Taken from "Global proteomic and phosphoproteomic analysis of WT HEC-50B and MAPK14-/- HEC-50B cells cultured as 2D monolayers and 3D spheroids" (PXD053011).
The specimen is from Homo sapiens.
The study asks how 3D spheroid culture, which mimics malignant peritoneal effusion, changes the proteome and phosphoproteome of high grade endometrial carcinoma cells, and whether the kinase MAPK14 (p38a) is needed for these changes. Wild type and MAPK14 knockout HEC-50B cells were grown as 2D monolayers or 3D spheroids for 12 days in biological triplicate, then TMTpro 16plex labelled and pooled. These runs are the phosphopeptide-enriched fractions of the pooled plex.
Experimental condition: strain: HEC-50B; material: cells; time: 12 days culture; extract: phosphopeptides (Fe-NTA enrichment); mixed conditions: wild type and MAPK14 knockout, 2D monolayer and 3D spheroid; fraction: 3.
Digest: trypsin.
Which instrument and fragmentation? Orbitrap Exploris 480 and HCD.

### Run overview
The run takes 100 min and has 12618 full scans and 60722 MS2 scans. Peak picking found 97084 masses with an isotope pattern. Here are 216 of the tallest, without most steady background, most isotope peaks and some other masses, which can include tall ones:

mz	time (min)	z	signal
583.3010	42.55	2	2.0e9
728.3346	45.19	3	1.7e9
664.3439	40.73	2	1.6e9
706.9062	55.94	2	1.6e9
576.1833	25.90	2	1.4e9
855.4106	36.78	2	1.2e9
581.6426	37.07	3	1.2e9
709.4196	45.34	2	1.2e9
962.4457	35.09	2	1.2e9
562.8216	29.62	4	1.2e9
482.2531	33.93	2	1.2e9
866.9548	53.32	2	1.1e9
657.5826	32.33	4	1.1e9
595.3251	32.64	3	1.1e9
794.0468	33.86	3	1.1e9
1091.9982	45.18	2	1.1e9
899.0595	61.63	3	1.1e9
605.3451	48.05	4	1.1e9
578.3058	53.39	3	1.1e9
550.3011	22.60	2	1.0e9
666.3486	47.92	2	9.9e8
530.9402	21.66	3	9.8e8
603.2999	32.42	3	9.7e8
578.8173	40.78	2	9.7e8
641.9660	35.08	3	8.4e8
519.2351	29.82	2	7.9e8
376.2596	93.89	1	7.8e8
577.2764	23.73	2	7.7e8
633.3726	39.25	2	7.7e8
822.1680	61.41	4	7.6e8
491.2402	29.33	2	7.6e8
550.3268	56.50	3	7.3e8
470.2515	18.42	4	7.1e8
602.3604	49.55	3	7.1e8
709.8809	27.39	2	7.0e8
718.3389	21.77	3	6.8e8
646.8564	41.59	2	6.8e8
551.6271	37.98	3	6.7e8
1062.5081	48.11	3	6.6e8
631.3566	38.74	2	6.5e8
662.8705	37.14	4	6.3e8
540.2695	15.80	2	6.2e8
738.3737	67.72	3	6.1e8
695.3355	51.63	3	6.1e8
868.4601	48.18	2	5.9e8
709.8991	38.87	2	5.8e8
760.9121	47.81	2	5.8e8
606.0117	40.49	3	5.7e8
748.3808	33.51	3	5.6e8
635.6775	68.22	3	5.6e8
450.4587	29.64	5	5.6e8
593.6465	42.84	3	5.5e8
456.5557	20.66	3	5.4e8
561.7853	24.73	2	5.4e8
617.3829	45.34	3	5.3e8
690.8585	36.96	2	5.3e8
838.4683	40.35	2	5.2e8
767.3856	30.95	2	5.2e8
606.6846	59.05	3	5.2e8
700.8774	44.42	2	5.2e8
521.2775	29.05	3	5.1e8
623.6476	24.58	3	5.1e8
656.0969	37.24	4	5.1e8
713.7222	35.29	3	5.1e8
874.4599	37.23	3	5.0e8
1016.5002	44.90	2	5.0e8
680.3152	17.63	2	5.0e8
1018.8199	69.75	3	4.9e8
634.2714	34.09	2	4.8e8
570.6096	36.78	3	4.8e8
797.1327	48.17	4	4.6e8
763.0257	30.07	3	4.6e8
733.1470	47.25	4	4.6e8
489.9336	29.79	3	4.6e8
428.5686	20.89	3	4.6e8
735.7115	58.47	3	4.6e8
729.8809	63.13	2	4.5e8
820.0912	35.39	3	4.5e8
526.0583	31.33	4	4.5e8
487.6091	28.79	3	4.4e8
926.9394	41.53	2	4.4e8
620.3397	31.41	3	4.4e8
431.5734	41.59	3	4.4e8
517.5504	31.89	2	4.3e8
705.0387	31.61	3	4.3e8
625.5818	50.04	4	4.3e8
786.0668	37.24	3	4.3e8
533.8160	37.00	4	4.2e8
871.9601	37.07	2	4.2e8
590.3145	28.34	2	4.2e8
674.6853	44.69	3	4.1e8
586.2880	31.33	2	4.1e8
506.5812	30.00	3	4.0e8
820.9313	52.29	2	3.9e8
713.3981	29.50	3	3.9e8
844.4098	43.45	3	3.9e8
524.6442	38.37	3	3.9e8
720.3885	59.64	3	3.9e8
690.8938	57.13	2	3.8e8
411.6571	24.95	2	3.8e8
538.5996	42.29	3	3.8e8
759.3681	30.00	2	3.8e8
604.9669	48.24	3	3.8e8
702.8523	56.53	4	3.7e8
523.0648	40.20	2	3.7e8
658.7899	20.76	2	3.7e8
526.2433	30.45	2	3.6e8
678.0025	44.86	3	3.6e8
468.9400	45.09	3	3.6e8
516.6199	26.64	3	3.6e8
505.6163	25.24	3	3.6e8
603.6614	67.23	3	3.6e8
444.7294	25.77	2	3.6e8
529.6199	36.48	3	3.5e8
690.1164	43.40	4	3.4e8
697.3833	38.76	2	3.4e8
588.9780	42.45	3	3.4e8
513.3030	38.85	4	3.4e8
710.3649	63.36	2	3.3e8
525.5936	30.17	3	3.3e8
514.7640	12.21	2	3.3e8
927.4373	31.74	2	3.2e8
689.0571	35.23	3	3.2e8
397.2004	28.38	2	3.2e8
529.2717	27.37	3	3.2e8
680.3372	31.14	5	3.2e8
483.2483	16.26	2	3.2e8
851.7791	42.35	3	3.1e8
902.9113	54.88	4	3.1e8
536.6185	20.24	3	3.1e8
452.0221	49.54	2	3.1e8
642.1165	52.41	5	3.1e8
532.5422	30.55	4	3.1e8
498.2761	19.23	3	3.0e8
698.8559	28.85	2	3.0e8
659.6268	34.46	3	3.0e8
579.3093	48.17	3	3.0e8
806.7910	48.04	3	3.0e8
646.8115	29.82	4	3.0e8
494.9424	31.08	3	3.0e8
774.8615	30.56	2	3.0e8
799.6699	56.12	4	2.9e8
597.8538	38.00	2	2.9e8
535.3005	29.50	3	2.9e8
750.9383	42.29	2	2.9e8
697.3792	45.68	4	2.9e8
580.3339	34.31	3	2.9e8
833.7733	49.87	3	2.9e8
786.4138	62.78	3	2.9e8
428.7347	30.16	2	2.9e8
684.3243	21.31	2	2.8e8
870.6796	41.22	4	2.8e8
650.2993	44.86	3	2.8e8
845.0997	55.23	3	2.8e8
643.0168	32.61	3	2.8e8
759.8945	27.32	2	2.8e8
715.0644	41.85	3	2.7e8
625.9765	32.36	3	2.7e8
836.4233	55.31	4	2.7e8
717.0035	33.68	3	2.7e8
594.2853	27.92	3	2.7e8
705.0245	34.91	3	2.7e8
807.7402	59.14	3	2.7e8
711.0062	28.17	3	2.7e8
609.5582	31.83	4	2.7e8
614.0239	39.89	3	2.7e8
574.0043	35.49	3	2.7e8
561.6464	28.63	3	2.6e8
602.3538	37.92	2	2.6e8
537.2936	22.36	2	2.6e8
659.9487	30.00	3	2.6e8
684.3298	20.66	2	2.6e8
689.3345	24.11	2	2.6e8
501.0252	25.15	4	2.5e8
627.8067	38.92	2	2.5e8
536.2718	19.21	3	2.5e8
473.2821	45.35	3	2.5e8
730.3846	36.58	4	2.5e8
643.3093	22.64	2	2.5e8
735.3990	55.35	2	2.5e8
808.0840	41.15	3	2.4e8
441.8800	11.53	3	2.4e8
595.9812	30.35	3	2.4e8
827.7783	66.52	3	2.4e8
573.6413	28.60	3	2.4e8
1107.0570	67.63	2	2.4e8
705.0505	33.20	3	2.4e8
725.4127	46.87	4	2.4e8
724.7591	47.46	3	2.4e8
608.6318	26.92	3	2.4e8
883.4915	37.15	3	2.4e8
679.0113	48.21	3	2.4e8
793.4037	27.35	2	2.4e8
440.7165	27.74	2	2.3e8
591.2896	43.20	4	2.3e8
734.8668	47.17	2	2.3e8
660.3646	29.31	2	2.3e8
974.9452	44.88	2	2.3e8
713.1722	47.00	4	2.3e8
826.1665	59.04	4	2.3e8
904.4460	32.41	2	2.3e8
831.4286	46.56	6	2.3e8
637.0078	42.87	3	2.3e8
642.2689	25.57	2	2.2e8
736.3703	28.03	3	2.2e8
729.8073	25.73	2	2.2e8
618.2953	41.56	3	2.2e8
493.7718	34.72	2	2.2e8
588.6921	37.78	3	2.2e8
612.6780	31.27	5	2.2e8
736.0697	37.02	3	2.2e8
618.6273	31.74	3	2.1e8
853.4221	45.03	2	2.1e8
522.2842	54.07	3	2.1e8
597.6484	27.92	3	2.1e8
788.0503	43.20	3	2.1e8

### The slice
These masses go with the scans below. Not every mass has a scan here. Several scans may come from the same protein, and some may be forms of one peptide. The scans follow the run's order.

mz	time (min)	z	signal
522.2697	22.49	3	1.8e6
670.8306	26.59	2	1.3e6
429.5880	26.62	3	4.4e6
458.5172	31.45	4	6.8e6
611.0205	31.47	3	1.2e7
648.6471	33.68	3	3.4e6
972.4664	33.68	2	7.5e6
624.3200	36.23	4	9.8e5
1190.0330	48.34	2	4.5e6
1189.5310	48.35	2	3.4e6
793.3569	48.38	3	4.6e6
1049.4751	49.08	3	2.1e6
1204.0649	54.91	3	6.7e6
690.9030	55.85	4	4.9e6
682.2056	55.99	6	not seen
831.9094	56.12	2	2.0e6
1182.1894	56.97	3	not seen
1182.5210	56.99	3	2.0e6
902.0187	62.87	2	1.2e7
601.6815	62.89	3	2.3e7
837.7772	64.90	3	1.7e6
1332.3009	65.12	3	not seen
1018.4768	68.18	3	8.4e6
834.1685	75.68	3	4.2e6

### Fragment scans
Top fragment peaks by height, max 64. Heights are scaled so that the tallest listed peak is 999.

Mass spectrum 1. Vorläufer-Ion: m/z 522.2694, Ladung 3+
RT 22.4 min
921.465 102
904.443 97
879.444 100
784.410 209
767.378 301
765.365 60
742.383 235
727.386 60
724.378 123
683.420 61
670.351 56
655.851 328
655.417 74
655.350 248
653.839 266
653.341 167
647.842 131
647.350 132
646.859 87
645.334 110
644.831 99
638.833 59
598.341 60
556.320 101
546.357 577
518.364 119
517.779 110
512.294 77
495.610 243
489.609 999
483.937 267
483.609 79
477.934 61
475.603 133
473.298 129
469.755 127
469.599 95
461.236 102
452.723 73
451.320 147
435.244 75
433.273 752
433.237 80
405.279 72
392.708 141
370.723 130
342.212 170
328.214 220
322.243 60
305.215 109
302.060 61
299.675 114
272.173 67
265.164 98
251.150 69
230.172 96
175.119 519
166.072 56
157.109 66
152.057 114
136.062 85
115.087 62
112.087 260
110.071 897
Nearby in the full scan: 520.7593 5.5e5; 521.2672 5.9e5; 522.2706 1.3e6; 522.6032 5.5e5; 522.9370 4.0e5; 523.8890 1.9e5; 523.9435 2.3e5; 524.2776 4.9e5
Possible peptides: {"[TMTpro]-QLHGES[Phospho]PTRR": "confident"}
Fragment matches: imm(H) 110.071; imm(R-NH3) 112.087; y1-H2O 157.109; y1 175.119; internal LH 251.150; y4^2 265.164; y5-H3PO4^2 299.675; whole tag 305.215; b3^2 342.212; b4^2 370.723; y7-H3PO4^2 392.708; a1 405.279; b1 433.273; b5^2 435.244; y8-H3PO4^2 461.236; b6-H3PO4^2 469.755; precursor-H3PO4^3 489.609; y4-NH3 512.294; y9-H3PO4^2 517.779; a2 518.364; b2 546.357; y5-H3PO4 598.341; b9-H3PO4^2 646.859; a3 655.417; b3 683.420; y6-H3PO4 727.386; y7-H3PO4 784.410; y8-H3PO4 921.465

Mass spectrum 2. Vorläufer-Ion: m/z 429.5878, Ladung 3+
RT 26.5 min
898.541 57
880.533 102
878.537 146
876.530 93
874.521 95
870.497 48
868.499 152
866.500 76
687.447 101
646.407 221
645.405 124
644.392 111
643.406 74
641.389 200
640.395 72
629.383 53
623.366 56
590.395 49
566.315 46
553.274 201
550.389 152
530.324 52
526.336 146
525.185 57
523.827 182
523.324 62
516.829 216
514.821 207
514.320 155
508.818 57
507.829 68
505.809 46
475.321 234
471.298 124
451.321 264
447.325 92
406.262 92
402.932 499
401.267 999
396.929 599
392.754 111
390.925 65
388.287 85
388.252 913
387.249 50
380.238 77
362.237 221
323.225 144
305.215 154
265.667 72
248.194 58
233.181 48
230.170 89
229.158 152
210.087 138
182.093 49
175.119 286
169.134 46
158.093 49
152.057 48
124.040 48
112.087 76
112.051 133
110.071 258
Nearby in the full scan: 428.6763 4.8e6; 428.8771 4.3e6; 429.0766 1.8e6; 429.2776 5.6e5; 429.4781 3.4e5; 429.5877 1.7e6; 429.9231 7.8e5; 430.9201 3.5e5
Possible peptides: no reliable match

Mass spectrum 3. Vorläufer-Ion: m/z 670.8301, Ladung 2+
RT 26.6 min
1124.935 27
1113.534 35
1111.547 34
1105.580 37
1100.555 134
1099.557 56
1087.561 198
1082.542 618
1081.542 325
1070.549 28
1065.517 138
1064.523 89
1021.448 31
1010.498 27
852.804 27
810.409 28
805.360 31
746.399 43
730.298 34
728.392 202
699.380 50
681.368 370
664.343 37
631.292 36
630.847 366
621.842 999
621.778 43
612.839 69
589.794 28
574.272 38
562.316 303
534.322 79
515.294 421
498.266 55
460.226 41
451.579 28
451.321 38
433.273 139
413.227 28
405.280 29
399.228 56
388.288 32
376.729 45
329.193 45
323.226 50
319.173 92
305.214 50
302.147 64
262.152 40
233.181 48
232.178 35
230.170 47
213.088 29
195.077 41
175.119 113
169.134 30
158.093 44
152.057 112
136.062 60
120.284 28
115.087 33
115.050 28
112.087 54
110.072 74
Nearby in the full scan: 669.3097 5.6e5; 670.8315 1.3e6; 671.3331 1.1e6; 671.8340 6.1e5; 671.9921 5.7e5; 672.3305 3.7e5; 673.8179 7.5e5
Possible peptides: {"[TMTpro]-QEPS[Phospho]PVGSR": "confident"}
Fragment matches: imm(R-NH3) 112.087; y1-NH3 158.093; y1 175.119; y2 262.152; y3-NH3 302.147; whole tag 305.214; y3 319.173; a1 405.280; b1 433.273; y5-NH3 498.266; y5 515.294; a2 534.322; b2 562.316; precursor-H3PO4^2 621.842; y7-H3PO4 681.368; b4-H3PO4 728.392; y8-H3PO4 810.409

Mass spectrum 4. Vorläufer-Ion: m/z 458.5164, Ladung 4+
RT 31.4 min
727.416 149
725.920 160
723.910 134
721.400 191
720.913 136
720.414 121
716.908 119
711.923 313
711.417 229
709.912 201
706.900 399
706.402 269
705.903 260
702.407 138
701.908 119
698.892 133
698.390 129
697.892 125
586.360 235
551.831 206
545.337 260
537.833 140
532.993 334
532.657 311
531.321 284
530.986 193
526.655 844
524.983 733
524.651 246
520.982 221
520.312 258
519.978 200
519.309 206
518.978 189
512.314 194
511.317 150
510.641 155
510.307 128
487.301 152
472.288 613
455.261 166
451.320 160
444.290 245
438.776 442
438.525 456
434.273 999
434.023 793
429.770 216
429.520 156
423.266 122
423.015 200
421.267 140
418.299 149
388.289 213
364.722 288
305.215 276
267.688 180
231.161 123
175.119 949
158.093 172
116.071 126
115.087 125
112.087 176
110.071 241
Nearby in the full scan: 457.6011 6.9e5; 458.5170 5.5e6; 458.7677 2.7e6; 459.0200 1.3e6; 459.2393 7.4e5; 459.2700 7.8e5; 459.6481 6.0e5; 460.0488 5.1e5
Possible peptides: {"[TMTpro]-RTPS[Phospho]TK[TMTpro]PTVR": "fairly confident", "[TMTpro]-RTPST[Phospho]K[TMTpro]PTVR": "doubtful"}
Same sequence; the site is what is uncertain.
Fragment matches for the leading candidate: imm(R-NH3) 112.087; y1-NH3 158.093; y1 175.119; b1^2 231.161; whole tag 305.215; b4-H3PO4^2 364.722; precursor-H3PO4^4 434.023; precursor-H3PO4^4 13C 434.273; y5-NH3^2 444.290; y4-NH3 455.261; y4 472.288; y7-H3PO4^2 537.833; b2-NH3 545.337; y8-H3PO4^2 586.360

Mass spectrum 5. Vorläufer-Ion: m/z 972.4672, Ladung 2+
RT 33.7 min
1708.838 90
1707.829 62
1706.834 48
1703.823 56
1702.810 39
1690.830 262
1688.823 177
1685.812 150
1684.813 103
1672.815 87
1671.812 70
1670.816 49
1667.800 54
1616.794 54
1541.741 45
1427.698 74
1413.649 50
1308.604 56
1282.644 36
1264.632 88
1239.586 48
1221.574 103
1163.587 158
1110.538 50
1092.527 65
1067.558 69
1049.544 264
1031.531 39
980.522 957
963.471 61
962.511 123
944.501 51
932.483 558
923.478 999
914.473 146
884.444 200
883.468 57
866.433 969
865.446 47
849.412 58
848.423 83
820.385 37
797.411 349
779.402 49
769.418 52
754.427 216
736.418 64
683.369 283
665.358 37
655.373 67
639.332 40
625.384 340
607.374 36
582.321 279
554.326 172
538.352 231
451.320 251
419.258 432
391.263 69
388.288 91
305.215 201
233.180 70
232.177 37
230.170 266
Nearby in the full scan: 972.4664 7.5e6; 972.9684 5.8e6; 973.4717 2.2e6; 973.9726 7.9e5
Possible peptides: {"[TMTpro]-NYTNS[Phospho]PEESSK[TMTpro]": "confident"}
Fragment matches: whole tag 305.215; a1 391.263; b1 419.258; y1 451.320; y2 538.352; a2 554.326; b2 582.321; y3-H2O 607.374; y3 625.384; a3 655.373; b3-H2O 665.358; b3 683.369; y4-H2O 736.418; y4 754.427; a4 769.418; b4-H2O 779.402; b4 797.411; b5-H3PO4 866.433; y5 883.468; precursor-H3PO4^2 923.478; y6-H2O 962.511; y6 980.522; y7-H3PO4 1049.544; b7-H3PO4 1092.527; y8-H3PO4 1163.587; b8-H3PO4 1221.574; y9-H3PO4 1264.632; b9-H3PO4 1308.604; y10-H3PO4 1427.698

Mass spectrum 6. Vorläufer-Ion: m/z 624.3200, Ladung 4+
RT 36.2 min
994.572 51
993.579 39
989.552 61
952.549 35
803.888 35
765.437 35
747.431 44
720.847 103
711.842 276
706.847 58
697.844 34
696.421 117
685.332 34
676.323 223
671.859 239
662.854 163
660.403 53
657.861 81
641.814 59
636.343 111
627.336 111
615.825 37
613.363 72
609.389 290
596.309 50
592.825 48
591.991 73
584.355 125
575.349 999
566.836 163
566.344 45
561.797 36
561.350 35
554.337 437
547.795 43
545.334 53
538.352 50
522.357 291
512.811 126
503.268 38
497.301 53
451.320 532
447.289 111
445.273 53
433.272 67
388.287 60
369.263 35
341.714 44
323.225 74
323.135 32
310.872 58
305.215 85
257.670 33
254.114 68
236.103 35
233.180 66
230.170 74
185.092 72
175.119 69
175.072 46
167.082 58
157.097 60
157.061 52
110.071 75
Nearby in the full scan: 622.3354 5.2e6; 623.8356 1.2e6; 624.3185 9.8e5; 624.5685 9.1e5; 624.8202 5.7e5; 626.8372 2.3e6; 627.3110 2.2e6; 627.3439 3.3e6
Possible peptides: {"[TMTpro]-K[TMTpro]SS[Phospho]MC[Carbamidomethyl]SAPSSSSSAK[TMTpro]": "tentative", "[TMTpro]-K[TMTpro]S[Phospho]SMC[Carbamidomethyl]SAPSSSSSAK[TMTpro]": "tentative"}
Same sequence; the site is what is uncertain.
Fragment matches for the leading candidate: whole tag 305.215; b1^2 369.263; b3-H3PO4^2 447.289; y1 451.320; b4-H3PO4^2 512.811; y2 522.357; b4^2 561.797; b5-H3PO4^2 592.825; y3 609.389; b6-H3PO4^2 636.343; b5^2 641.814; b7-H3PO4^2 671.859; b6-H2O^2 676.323; b6^2 685.332; y4 696.421; b7-H2O^2 711.842; b7^2 720.847; y5-H2O 765.437; b9-H2O^2 803.888

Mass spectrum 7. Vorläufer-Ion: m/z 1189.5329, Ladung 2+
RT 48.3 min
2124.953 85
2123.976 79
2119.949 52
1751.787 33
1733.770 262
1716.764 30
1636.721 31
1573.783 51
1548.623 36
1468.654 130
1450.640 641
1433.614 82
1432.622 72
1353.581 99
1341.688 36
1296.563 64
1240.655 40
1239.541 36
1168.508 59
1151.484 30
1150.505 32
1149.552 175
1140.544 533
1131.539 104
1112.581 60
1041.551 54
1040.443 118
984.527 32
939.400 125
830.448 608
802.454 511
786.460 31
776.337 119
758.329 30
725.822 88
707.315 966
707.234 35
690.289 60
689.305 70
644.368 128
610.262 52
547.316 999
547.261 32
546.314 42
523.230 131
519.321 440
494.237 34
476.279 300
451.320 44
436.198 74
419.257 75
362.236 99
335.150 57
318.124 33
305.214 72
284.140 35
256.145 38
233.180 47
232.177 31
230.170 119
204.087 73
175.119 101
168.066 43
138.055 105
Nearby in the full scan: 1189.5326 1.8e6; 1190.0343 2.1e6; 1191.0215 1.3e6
Possible peptides: {"[TMTpro]-GGGAPWPGGAQTYS[Phospho]PSSTC[Carbamidomethyl]R": "confident"}
Fragment matches: y1 175.119; internal PW-CO 256.145; internal PW 284.140; whole tag 305.214; y2-NH3 318.124; y2 335.150; b1 362.236; b2 419.257; y3 436.198; b3 476.279; a4 519.321; y4 523.230; b4 547.316; y5 610.262; b5 644.368; y6-H2O 689.305; y6-NH3 690.289; y6 707.315; y14-H3PO4^2 725.822; y7-H3PO4 776.337; a6 802.454; b6 830.448; y8-H3PO4 939.400; b8 984.527; y9-H3PO4 1040.443; b9 1041.551; b10 1112.581; precursor-H3PO4^2 1140.544; y10-H3PO4 1168.508; y11-H3PO4 1239.541; y12-H3PO4 1296.563; b12 1341.688; y13-H3PO4 1353.581; y14-H3PO4 1450.640; y14 1548.623; b14-H3PO4 1573.783; y15-H3PO4 1636.721; y16-H3PO4 1733.770; b15-NH3 1751.787

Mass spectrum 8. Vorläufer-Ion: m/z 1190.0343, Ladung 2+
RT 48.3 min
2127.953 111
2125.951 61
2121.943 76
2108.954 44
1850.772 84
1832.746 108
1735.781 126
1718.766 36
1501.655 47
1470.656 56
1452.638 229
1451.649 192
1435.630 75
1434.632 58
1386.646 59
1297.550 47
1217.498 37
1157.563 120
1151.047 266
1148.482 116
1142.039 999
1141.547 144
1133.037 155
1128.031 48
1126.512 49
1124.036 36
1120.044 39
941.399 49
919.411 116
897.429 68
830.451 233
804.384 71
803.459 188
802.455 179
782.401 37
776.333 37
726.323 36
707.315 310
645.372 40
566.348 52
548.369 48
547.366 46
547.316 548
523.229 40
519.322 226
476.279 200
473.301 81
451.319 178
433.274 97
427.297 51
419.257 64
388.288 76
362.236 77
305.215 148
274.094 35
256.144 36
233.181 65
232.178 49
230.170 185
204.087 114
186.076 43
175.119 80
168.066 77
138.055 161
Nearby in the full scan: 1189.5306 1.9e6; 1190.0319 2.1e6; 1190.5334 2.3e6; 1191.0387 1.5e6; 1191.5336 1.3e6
Possible peptides: {"[TMTpro]-GGGAPWPGGAQTYS[Phospho]PSSTC[Carbamidomethyl]R at M+1": "fairly confident"}
Fragment matches: y1 175.119; whole tag 305.215; b1 362.236; b2 419.257; b3 476.279; a4 519.322; y4 523.229; b4 547.316; y6 707.315; y7-H3PO4 776.333; a6 802.455; a6 13C 803.459; b6 830.451

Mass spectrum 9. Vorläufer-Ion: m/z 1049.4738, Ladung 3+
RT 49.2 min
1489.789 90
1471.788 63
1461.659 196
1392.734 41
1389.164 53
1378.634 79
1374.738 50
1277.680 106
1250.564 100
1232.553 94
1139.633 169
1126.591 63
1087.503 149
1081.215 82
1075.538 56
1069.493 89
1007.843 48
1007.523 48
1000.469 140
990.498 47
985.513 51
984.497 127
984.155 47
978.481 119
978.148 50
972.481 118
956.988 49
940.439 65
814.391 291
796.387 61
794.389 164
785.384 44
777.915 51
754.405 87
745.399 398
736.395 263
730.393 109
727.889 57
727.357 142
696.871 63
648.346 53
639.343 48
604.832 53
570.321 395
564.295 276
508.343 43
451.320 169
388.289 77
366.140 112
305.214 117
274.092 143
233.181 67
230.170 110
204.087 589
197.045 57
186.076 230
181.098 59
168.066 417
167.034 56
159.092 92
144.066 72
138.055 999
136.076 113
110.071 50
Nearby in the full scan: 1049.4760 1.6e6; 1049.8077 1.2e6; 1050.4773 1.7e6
Possible peptides: {"[TMTpro]-GSDYSWSYQT[Phospho]PPSS[Phospho]PSSSSSRK[TMTpro]": "confident"}
Fragment matches: imm(Y) 136.076; imm(W) 159.092; whole tag 305.214; y1 451.320; b3 564.295; y8^2 570.321; y9-H3PO4^2 604.832; y10-H3PO4^2 648.346; y11-H3PO4^2 696.871; b4 727.357; y12-H3PO4^2 745.399; y12-H2O^2 785.384; y12^2 794.389; b5-H2O 796.387; b5 814.391; a6 972.481; b6 1000.469; b7-H2O 1069.493; b7 1087.503; y8 1139.633; b8-H2O 1232.553; b8 1250.564; b9 1378.634; y11-H3PO4 1392.734; b10-H3PO4 1461.659; y12-H3PO4 1489.789

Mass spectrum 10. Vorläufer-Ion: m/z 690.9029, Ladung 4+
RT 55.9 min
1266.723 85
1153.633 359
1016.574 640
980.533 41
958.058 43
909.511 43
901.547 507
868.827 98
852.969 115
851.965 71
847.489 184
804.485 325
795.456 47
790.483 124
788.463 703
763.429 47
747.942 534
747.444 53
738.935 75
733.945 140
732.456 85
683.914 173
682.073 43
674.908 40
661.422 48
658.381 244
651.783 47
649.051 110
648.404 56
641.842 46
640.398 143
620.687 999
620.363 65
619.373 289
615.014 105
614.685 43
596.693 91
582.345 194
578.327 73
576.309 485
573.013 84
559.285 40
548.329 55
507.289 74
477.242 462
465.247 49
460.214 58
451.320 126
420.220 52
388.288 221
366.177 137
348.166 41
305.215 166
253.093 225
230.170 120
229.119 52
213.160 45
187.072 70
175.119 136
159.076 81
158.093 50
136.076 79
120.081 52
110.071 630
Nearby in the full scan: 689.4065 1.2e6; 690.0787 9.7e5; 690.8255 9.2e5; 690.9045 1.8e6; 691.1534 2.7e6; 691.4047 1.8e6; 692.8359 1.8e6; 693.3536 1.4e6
Possible peptides: {"DAK[TMTpro]LDK[TMTpro]SQIHDIVLVGGSTR": "confident"}
Fragment matches: imm(H) 110.071; y1-NH3 158.093; a2 159.076; y1 175.119; b2 187.072; internal IV 213.160; internal LD 229.119; internal HD 253.093; whole tag 305.215; internal IHD 366.177; y4 420.220; y5-NH3 460.214; internal HDIV 465.247; y5 477.242; y6-NH3 559.285; y6 576.309; b10^3 582.345; b3 619.373; b11^3 620.687; b6^2 640.398; internal K[TMTpro]SQ 648.404; b12^3 658.381; internal K[TMTpro]LD 661.422; b7-H2O^2 674.908; b7^2 683.914; b4 732.456; b8-H2O^2 738.935; b8^2 747.942; internal DK[TMTpro]SQ 763.429; y8 788.463; b9^2 804.485; b5 847.489; y9 901.547; y10 1016.574; y11 1153.633; y12 1266.723

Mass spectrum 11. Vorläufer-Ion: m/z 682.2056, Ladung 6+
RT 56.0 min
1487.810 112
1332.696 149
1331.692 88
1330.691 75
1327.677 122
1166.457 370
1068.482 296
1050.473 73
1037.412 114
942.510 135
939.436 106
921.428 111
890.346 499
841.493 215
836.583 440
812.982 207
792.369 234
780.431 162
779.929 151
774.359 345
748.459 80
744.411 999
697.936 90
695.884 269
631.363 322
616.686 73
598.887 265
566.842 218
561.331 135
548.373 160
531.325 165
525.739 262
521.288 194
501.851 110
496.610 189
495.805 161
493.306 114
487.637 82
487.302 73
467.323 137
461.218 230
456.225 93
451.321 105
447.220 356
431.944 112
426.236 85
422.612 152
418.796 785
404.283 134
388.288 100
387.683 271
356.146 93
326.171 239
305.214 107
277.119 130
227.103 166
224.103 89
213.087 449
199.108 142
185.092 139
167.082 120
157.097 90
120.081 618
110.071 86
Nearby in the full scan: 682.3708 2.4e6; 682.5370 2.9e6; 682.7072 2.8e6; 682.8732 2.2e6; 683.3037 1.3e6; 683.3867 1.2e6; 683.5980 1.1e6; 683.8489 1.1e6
Possible peptides: {"[TMTpro]-VK[TMTpro]PPPS[Phospho]PTTEGPSLQPDLAPEEAAGTQRPK[TMTpro]": "confident"}
Fragment matches: internal PS-CO 157.097; internal PS-H2O 167.082; internal PS 185.092; internal PT 199.108; internal PD 213.087; internal PE 227.103; whole tag 305.214; internal PDL 326.171; internal PEE 356.146; b1 404.283; b2^2 418.796; internal PSLQ 426.236; y1 451.321; b3^2 467.323; y6^2 495.805; y11^3 496.610; y7^2 531.325; y2 548.373; y8^2 566.842; b6-H3PO4^2 598.887; y9^2 631.363; y10^2 695.884; b8-H3PO4^2 697.936; y11^2 744.411; b9-H3PO4^2 748.459; y12^2 779.929; y12^2 13C 780.431; b10-H3PO4^2 812.982; b2 836.583; b11-H3PO4^2 841.493; y15^2 942.510; y11 1487.810

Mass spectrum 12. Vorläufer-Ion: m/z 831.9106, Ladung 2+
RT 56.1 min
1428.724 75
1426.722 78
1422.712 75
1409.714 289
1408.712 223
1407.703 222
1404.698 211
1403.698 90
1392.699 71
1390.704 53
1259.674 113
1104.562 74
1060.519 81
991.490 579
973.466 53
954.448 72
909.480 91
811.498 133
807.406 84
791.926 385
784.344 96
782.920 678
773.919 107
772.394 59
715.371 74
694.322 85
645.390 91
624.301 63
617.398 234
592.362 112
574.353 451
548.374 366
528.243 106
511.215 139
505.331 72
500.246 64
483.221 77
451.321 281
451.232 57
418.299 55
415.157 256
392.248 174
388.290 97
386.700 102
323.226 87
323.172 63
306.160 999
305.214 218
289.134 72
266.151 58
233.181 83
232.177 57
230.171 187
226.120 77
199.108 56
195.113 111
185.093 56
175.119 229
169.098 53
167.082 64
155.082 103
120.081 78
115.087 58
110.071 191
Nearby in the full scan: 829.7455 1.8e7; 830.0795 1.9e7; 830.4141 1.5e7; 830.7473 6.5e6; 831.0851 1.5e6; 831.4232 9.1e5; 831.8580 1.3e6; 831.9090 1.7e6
Possible peptides: {"[TMTpro]-SLS[Phospho]PSLSSVDMR": "confident"}
Fragment matches: y1 175.119; y2-NH3 289.134; whole tag 305.214; y2 306.160; b1 392.248; b2 505.331; b3-H3PO4 574.353; y6 694.322; precursor-H3PO4^2 782.920; y7 807.406; y9 991.490; y10-H3PO4 1060.519; b10-H3PO4 1259.674

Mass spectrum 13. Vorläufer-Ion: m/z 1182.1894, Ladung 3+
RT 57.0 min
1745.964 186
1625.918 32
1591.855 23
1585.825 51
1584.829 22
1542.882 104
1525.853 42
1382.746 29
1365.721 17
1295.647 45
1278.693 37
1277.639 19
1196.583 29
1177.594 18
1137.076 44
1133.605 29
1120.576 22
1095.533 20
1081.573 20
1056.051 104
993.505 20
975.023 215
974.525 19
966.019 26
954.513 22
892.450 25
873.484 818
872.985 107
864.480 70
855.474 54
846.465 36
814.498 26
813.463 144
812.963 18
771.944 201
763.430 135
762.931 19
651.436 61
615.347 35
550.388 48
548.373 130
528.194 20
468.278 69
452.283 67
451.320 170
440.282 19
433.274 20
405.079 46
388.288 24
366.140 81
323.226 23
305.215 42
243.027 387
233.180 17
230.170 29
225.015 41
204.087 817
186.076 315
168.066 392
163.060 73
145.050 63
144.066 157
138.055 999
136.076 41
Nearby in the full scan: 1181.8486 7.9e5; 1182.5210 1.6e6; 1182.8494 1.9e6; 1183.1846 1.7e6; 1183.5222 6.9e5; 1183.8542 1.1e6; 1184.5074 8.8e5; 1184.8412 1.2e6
Possible peptides: {"[TMTpro]-YFNYTVK[TMTpro], glycosylated (about 2002 Da of glycan, composition uncertain)": "fairly confident"}
Fragment matches: imm(Y) 136.076; ox HexNAc fragment 138.055; ox HexNAc fragment 144.066; ox HexNAc-2H2O 168.066; ox HexNAc-H2O 186.076; ox HexNAc 204.087; whole tag 305.215; ox HexHexNAc 366.140; a1 440.282; y1 451.320; b1 468.278; ox Hex2HexNAc 528.194; y2 550.388; b2 615.347; y3 651.436; Y0^2 771.944; y4 814.498; Y1^2 873.484; b4 892.450; Y2^2 975.023; b5 993.505; Y3^2 1056.051; Y4^2 1137.076; Y0 1542.882; Y1 1745.964

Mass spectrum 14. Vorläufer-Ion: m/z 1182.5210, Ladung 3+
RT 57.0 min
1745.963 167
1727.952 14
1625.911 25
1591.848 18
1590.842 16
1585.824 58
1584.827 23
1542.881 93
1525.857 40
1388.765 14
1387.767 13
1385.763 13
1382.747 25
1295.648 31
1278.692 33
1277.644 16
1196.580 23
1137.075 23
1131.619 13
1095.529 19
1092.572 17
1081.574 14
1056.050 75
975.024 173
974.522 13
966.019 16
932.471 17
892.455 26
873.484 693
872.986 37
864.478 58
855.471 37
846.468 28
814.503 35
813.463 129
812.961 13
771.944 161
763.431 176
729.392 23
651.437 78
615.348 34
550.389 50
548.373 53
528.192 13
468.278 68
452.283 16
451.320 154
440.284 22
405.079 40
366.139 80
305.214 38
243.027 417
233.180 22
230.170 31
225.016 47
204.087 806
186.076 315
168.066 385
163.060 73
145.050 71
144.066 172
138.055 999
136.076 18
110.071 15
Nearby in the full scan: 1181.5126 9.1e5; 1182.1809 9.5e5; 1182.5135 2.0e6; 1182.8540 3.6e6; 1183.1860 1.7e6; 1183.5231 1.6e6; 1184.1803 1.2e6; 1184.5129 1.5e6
Possible peptides: {"[TMTpro]-YFNYTVK[TMTpro] carrying about 2002 Da of N-glycan of unsettled composition, taking the precursor as the M+1 isotope peak": "fairly confident"}
Fragment matches: imm(Y) 136.076; ox HexNAc fragment 138.055; ox HexNAc fragment 144.066; ox HexNAc-2H2O 168.066; ox HexNAc-H2O 186.076; ox HexNAc 204.087; whole tag 305.214; ox HexHexNAc 366.139; a1 440.284; y1 451.320; b1 468.278; ox Hex2HexNAc 528.192; y2 550.389; b2 615.348; y3 651.437; b3 729.392; Y0^2 771.944; y4 814.503; Y1^2 873.484; b4 892.455; Y2^2 975.024; Y3^2 1056.050; b6 1092.572; Y4^2 1137.075; Y0 1542.881; Y1 1745.963

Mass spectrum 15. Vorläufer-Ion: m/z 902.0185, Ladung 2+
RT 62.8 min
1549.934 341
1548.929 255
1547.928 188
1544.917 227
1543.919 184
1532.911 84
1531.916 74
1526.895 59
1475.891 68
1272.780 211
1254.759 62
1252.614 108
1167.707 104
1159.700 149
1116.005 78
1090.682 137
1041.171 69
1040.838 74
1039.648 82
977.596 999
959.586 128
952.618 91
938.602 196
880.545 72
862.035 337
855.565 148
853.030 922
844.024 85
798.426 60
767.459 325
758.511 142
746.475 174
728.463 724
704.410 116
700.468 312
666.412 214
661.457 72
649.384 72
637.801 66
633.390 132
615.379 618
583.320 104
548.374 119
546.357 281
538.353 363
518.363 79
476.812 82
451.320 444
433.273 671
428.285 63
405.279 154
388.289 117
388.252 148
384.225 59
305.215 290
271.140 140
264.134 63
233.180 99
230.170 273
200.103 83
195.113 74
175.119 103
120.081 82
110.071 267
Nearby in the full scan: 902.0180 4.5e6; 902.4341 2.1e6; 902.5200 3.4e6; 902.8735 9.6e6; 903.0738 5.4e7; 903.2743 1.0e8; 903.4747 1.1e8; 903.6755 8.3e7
Possible peptides: {"[TMTpro]-QLS[Phospho]LPLTQSK[TMTpro]": "confident"}
Fragment matches: whole tag 305.215; a1 405.279; b1 433.273; y1 451.320; a2 518.363; y2 538.353; b2 546.357; b3-H3PO4 615.379; y3-NH3 649.384; y3 666.412; b4-H3PO4 728.463; y4 767.459; precursor-H3PO4^2 853.030; y5 880.545; b6-H3PO4 938.602; y6-H2O 959.586; y6 977.596; b7-H3PO4 1039.648; y7 1090.682; y8-H3PO4 1159.700; b8-H3PO4 1167.707; y9-H3PO4 1272.780

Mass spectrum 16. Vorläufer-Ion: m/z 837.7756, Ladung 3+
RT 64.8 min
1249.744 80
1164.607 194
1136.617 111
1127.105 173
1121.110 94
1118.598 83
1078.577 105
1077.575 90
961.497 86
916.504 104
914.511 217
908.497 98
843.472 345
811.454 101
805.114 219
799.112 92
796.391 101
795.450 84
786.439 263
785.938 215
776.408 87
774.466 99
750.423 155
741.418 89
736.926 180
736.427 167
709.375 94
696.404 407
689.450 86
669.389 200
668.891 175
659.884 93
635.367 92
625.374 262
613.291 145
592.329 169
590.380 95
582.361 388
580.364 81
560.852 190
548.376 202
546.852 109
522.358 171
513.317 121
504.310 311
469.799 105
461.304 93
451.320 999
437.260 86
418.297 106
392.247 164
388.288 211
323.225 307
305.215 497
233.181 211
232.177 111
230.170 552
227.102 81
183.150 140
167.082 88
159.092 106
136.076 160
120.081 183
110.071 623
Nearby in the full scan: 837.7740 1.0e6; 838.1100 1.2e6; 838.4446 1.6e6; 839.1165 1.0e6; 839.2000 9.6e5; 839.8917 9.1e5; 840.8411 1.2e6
Possible peptides: {"[TMTpro]-SK[TMTpro]NS[Phospho]LESYAFNMK[TMTpro]": "confident"}
Fragment matches: imm(F) 120.081; imm(Y) 136.076; whole tag 305.215; b1 392.247; y1 451.320; b3^2 469.799; b4-H3PO4^2 504.310; b5-H3PO4^2 560.852; y2 582.361; b6-H3PO4^2 625.374; b7-H3PO4^2 668.891; b7-H3PO4^2 13C 669.389; y3 696.404; b8-H3PO4^2 750.423; b9-H3PO4^2 785.938; b9-H3PO4^2 13C 786.439; precursor-H3PO4^3 805.114; y4 843.472; y5 914.511; b11-H3PO4^2 916.504; y6 1077.575; y6 13C 1078.577; y7 1164.607; b6-H3PO4 1249.744

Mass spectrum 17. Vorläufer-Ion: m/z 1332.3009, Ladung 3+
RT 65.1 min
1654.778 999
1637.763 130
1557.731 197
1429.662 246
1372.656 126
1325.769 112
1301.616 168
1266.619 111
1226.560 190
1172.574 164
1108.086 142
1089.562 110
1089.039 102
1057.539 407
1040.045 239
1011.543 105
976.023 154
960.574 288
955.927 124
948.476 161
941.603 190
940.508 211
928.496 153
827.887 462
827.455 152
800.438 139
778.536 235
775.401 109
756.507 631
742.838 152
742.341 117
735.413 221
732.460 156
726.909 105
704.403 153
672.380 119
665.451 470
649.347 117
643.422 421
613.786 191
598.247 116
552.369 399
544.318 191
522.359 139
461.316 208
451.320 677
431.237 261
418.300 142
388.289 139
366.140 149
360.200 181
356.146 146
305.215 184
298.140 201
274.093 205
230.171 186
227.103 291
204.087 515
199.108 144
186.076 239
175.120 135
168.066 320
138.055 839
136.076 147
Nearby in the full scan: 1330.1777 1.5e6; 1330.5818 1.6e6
Possible peptides: {"[TMTpro]-RLS[Phospho]LPNTAWGSPSPEAAGYPGAGAEDEQQQLAANR at M+1": "leaning", "[TMTpro]-RLSLPNTAWGS[Phospho]PSPEAAGYPGAGAEDEQQQLAANR at M+1": "doubtful", "[TMTpro]-RLSLPNT[Phospho]AWGSPSPEAAGYPGAGAEDEQQQLAANR at M+1": "doubtful"}
Same sequence; the site is what is uncertain.
Fragment matches for the leading candidate: imm(Y) 136.076; y1 175.120; internal PE-CO 199.108; internal PE 227.103; internal PEA 298.140; whole tag 305.215; y3 360.200; y4 431.237; b1 461.316; y5 544.318; b3-H3PO4 643.422; y6 672.380; b11-H3PO4^2 735.413; y14-NH3^2 742.341; y14-NH3^2 13C 742.838; b4-H3PO4 756.507; b11-H2O^2 775.401; y7 800.438; b13-H3PO4^2 827.455; y16^2 827.887; y8 928.496; b15-H3PO4^2 940.508; b16-H3PO4^2 976.023; b17-H3PO4^2 1011.543; b18-H3PO4^2 1040.045; y9 1057.539; b18^2 1089.039; y10 1172.574; y11 1301.616; b9-H3PO4 1325.769; y12 1372.656; y13 1429.662; y15 1557.731; y16-NH3 1637.763; y16 1654.778

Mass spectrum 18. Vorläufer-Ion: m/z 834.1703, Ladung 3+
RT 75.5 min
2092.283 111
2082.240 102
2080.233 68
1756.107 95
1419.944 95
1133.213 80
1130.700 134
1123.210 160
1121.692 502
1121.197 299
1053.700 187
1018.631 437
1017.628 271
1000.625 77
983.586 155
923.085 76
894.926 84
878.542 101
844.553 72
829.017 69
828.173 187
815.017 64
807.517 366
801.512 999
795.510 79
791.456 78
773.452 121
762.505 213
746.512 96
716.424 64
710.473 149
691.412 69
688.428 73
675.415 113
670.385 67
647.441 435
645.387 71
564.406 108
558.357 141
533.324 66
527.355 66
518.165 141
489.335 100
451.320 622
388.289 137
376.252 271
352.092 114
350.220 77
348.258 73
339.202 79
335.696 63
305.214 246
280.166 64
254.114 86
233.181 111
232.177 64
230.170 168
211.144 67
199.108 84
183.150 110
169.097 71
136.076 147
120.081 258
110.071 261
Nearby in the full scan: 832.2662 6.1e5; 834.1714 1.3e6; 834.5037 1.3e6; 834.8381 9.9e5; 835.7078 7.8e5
Possible peptides: {"[TMTpro]-ALS[Phospho]SAGPIPIRPPIVPVK[TMTpro]": "fairly confident"}
Fragment matches: internal PI-CO 183.150; internal PI 211.144; whole tag 305.214; internal AGPI 339.202; a1 348.258; b1 376.252; y1 451.320; b2 489.335; y7^2 527.355; b3-H3PO4 558.357; b4-H3PO4 645.387; y3 647.441; b11-H3PO4^2 675.415; y10^2 710.473; b5-H3PO4 716.424; y4 746.512; b6-H3PO4 773.452; precursor-H3PO4^3 801.512; precursor-H2O^3 828.173; b14-H3PO4^2 829.017; b15-H3PO4^2 878.542; y15^2 923.085; b8-H3PO4 983.586; y7 1053.700; y10 1419.944

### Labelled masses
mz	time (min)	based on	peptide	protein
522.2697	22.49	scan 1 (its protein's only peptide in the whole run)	[TMTpro]-QLHGES[Phospho]PTRR	RIMS2 (rests on one peptide)
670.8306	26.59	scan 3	[TMTpro]-QEPS[Phospho]PVGSR	GRAMD1A
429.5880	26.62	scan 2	unlabelled	-
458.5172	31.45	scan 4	[TMTpro]-RTPS[Phospho]TK[TMTpro]PTVR (site uncertain)	MTSS2
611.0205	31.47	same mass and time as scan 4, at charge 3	[TMTpro]-RTPS[Phospho]TK[TMTpro]PTVR (site uncertain)	MTSS2
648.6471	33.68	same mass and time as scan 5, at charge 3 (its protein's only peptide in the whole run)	[TMTpro]-NYTNS[Phospho]PEESSK[TMTpro]	IMPACT (rests on one peptide)
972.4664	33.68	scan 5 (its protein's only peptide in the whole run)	[TMTpro]-NYTNS[Phospho]PEESSK[TMTpro]	IMPACT (rests on one peptide)
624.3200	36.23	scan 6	[TMTpro]-K[TMTpro]SS[Phospho]MC[Carbamidomethyl]SAPSSSSSAK[TMTpro] (site uncertain)	MTSS2
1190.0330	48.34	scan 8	[TMTpro]-GGGAPWPGGAQTYS[Phospho]PSSTC[Carbamidomethyl]R at M+1	MTSS2
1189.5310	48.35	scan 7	[TMTpro]-GGGAPWPGGAQTYS[Phospho]PSSTC[Carbamidomethyl]R	MTSS2
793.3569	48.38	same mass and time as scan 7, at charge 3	[TMTpro]-GGGAPWPGGAQTYS[Phospho]PSSTC[Carbamidomethyl]R	MTSS2
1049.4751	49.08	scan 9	[TMTpro]-GSDYSWSYQT[Phospho]PPSS[Phospho]PSSSSSRK[TMTpro]	MTSS2
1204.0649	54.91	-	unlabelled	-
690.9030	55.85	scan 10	DAK[TMTpro]LDK[TMTpro]SQIHDIVLVGGSTR	HSPA8
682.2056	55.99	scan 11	[TMTpro]-VK[TMTpro]PPPS[Phospho]PTTEGPSLQPDLAPEEAAGTQRPK[TMTpro]	PALM2AKAP2
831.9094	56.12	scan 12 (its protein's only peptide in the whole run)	[TMTpro]-SLS[Phospho]PSLSSVDMR	FSBP (rests on one peptide)
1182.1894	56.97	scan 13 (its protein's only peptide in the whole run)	[TMTpro]-YFNYTVK[TMTpro] plus an N-glycan near 2002 Da; its composition is open	PLOD2 (rests on one peptide)
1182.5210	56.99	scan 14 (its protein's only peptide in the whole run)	[TMTpro]-YFNYTVK[TMTpro] plus an N-glycan near 2002 Da; its composition is open, taking the precursor as the M+1 isotope peak	PLOD2 (rests on one peptide)
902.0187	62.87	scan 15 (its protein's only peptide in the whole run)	[TMTpro]-QLS[Phospho]LPLTQSK[TMTpro]	MTMR12 (rests on one peptide)
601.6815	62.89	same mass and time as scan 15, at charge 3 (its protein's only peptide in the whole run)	[TMTpro]-QLS[Phospho]LPLTQSK[TMTpro]	MTMR12 (rests on one peptide)
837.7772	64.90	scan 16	[TMTpro]-SK[TMTpro]NS[Phospho]LESYAFNMK[TMTpro]	HSPA8
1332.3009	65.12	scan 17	[TMTpro]-RLS[Phospho]LPNTAWGSPSPEAAGYPGAGAEDEQQQLAANR at M+1 (site uncertain)	MTSS2
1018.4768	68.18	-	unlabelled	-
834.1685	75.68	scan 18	[TMTpro]-ALS[Phospho]SAGPIPIRPPIVPVK[TMTpro]	MTSS2

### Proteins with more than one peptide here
- Scans 4, 6, 7, 8, 9, 17 and 18: 6 peptides of Protein MTSS 2 (MTSS2, Q765P7). These scans cover residues 251-306, 566-575, 577-594 and 637-671 of its 747 residues.
- Scans 10 and 16: 2 peptides of Heat shock cognate 71 kDa protein (HSPA8, P11142). These scans cover residues 323-342 and 538-550 of its 646 residues.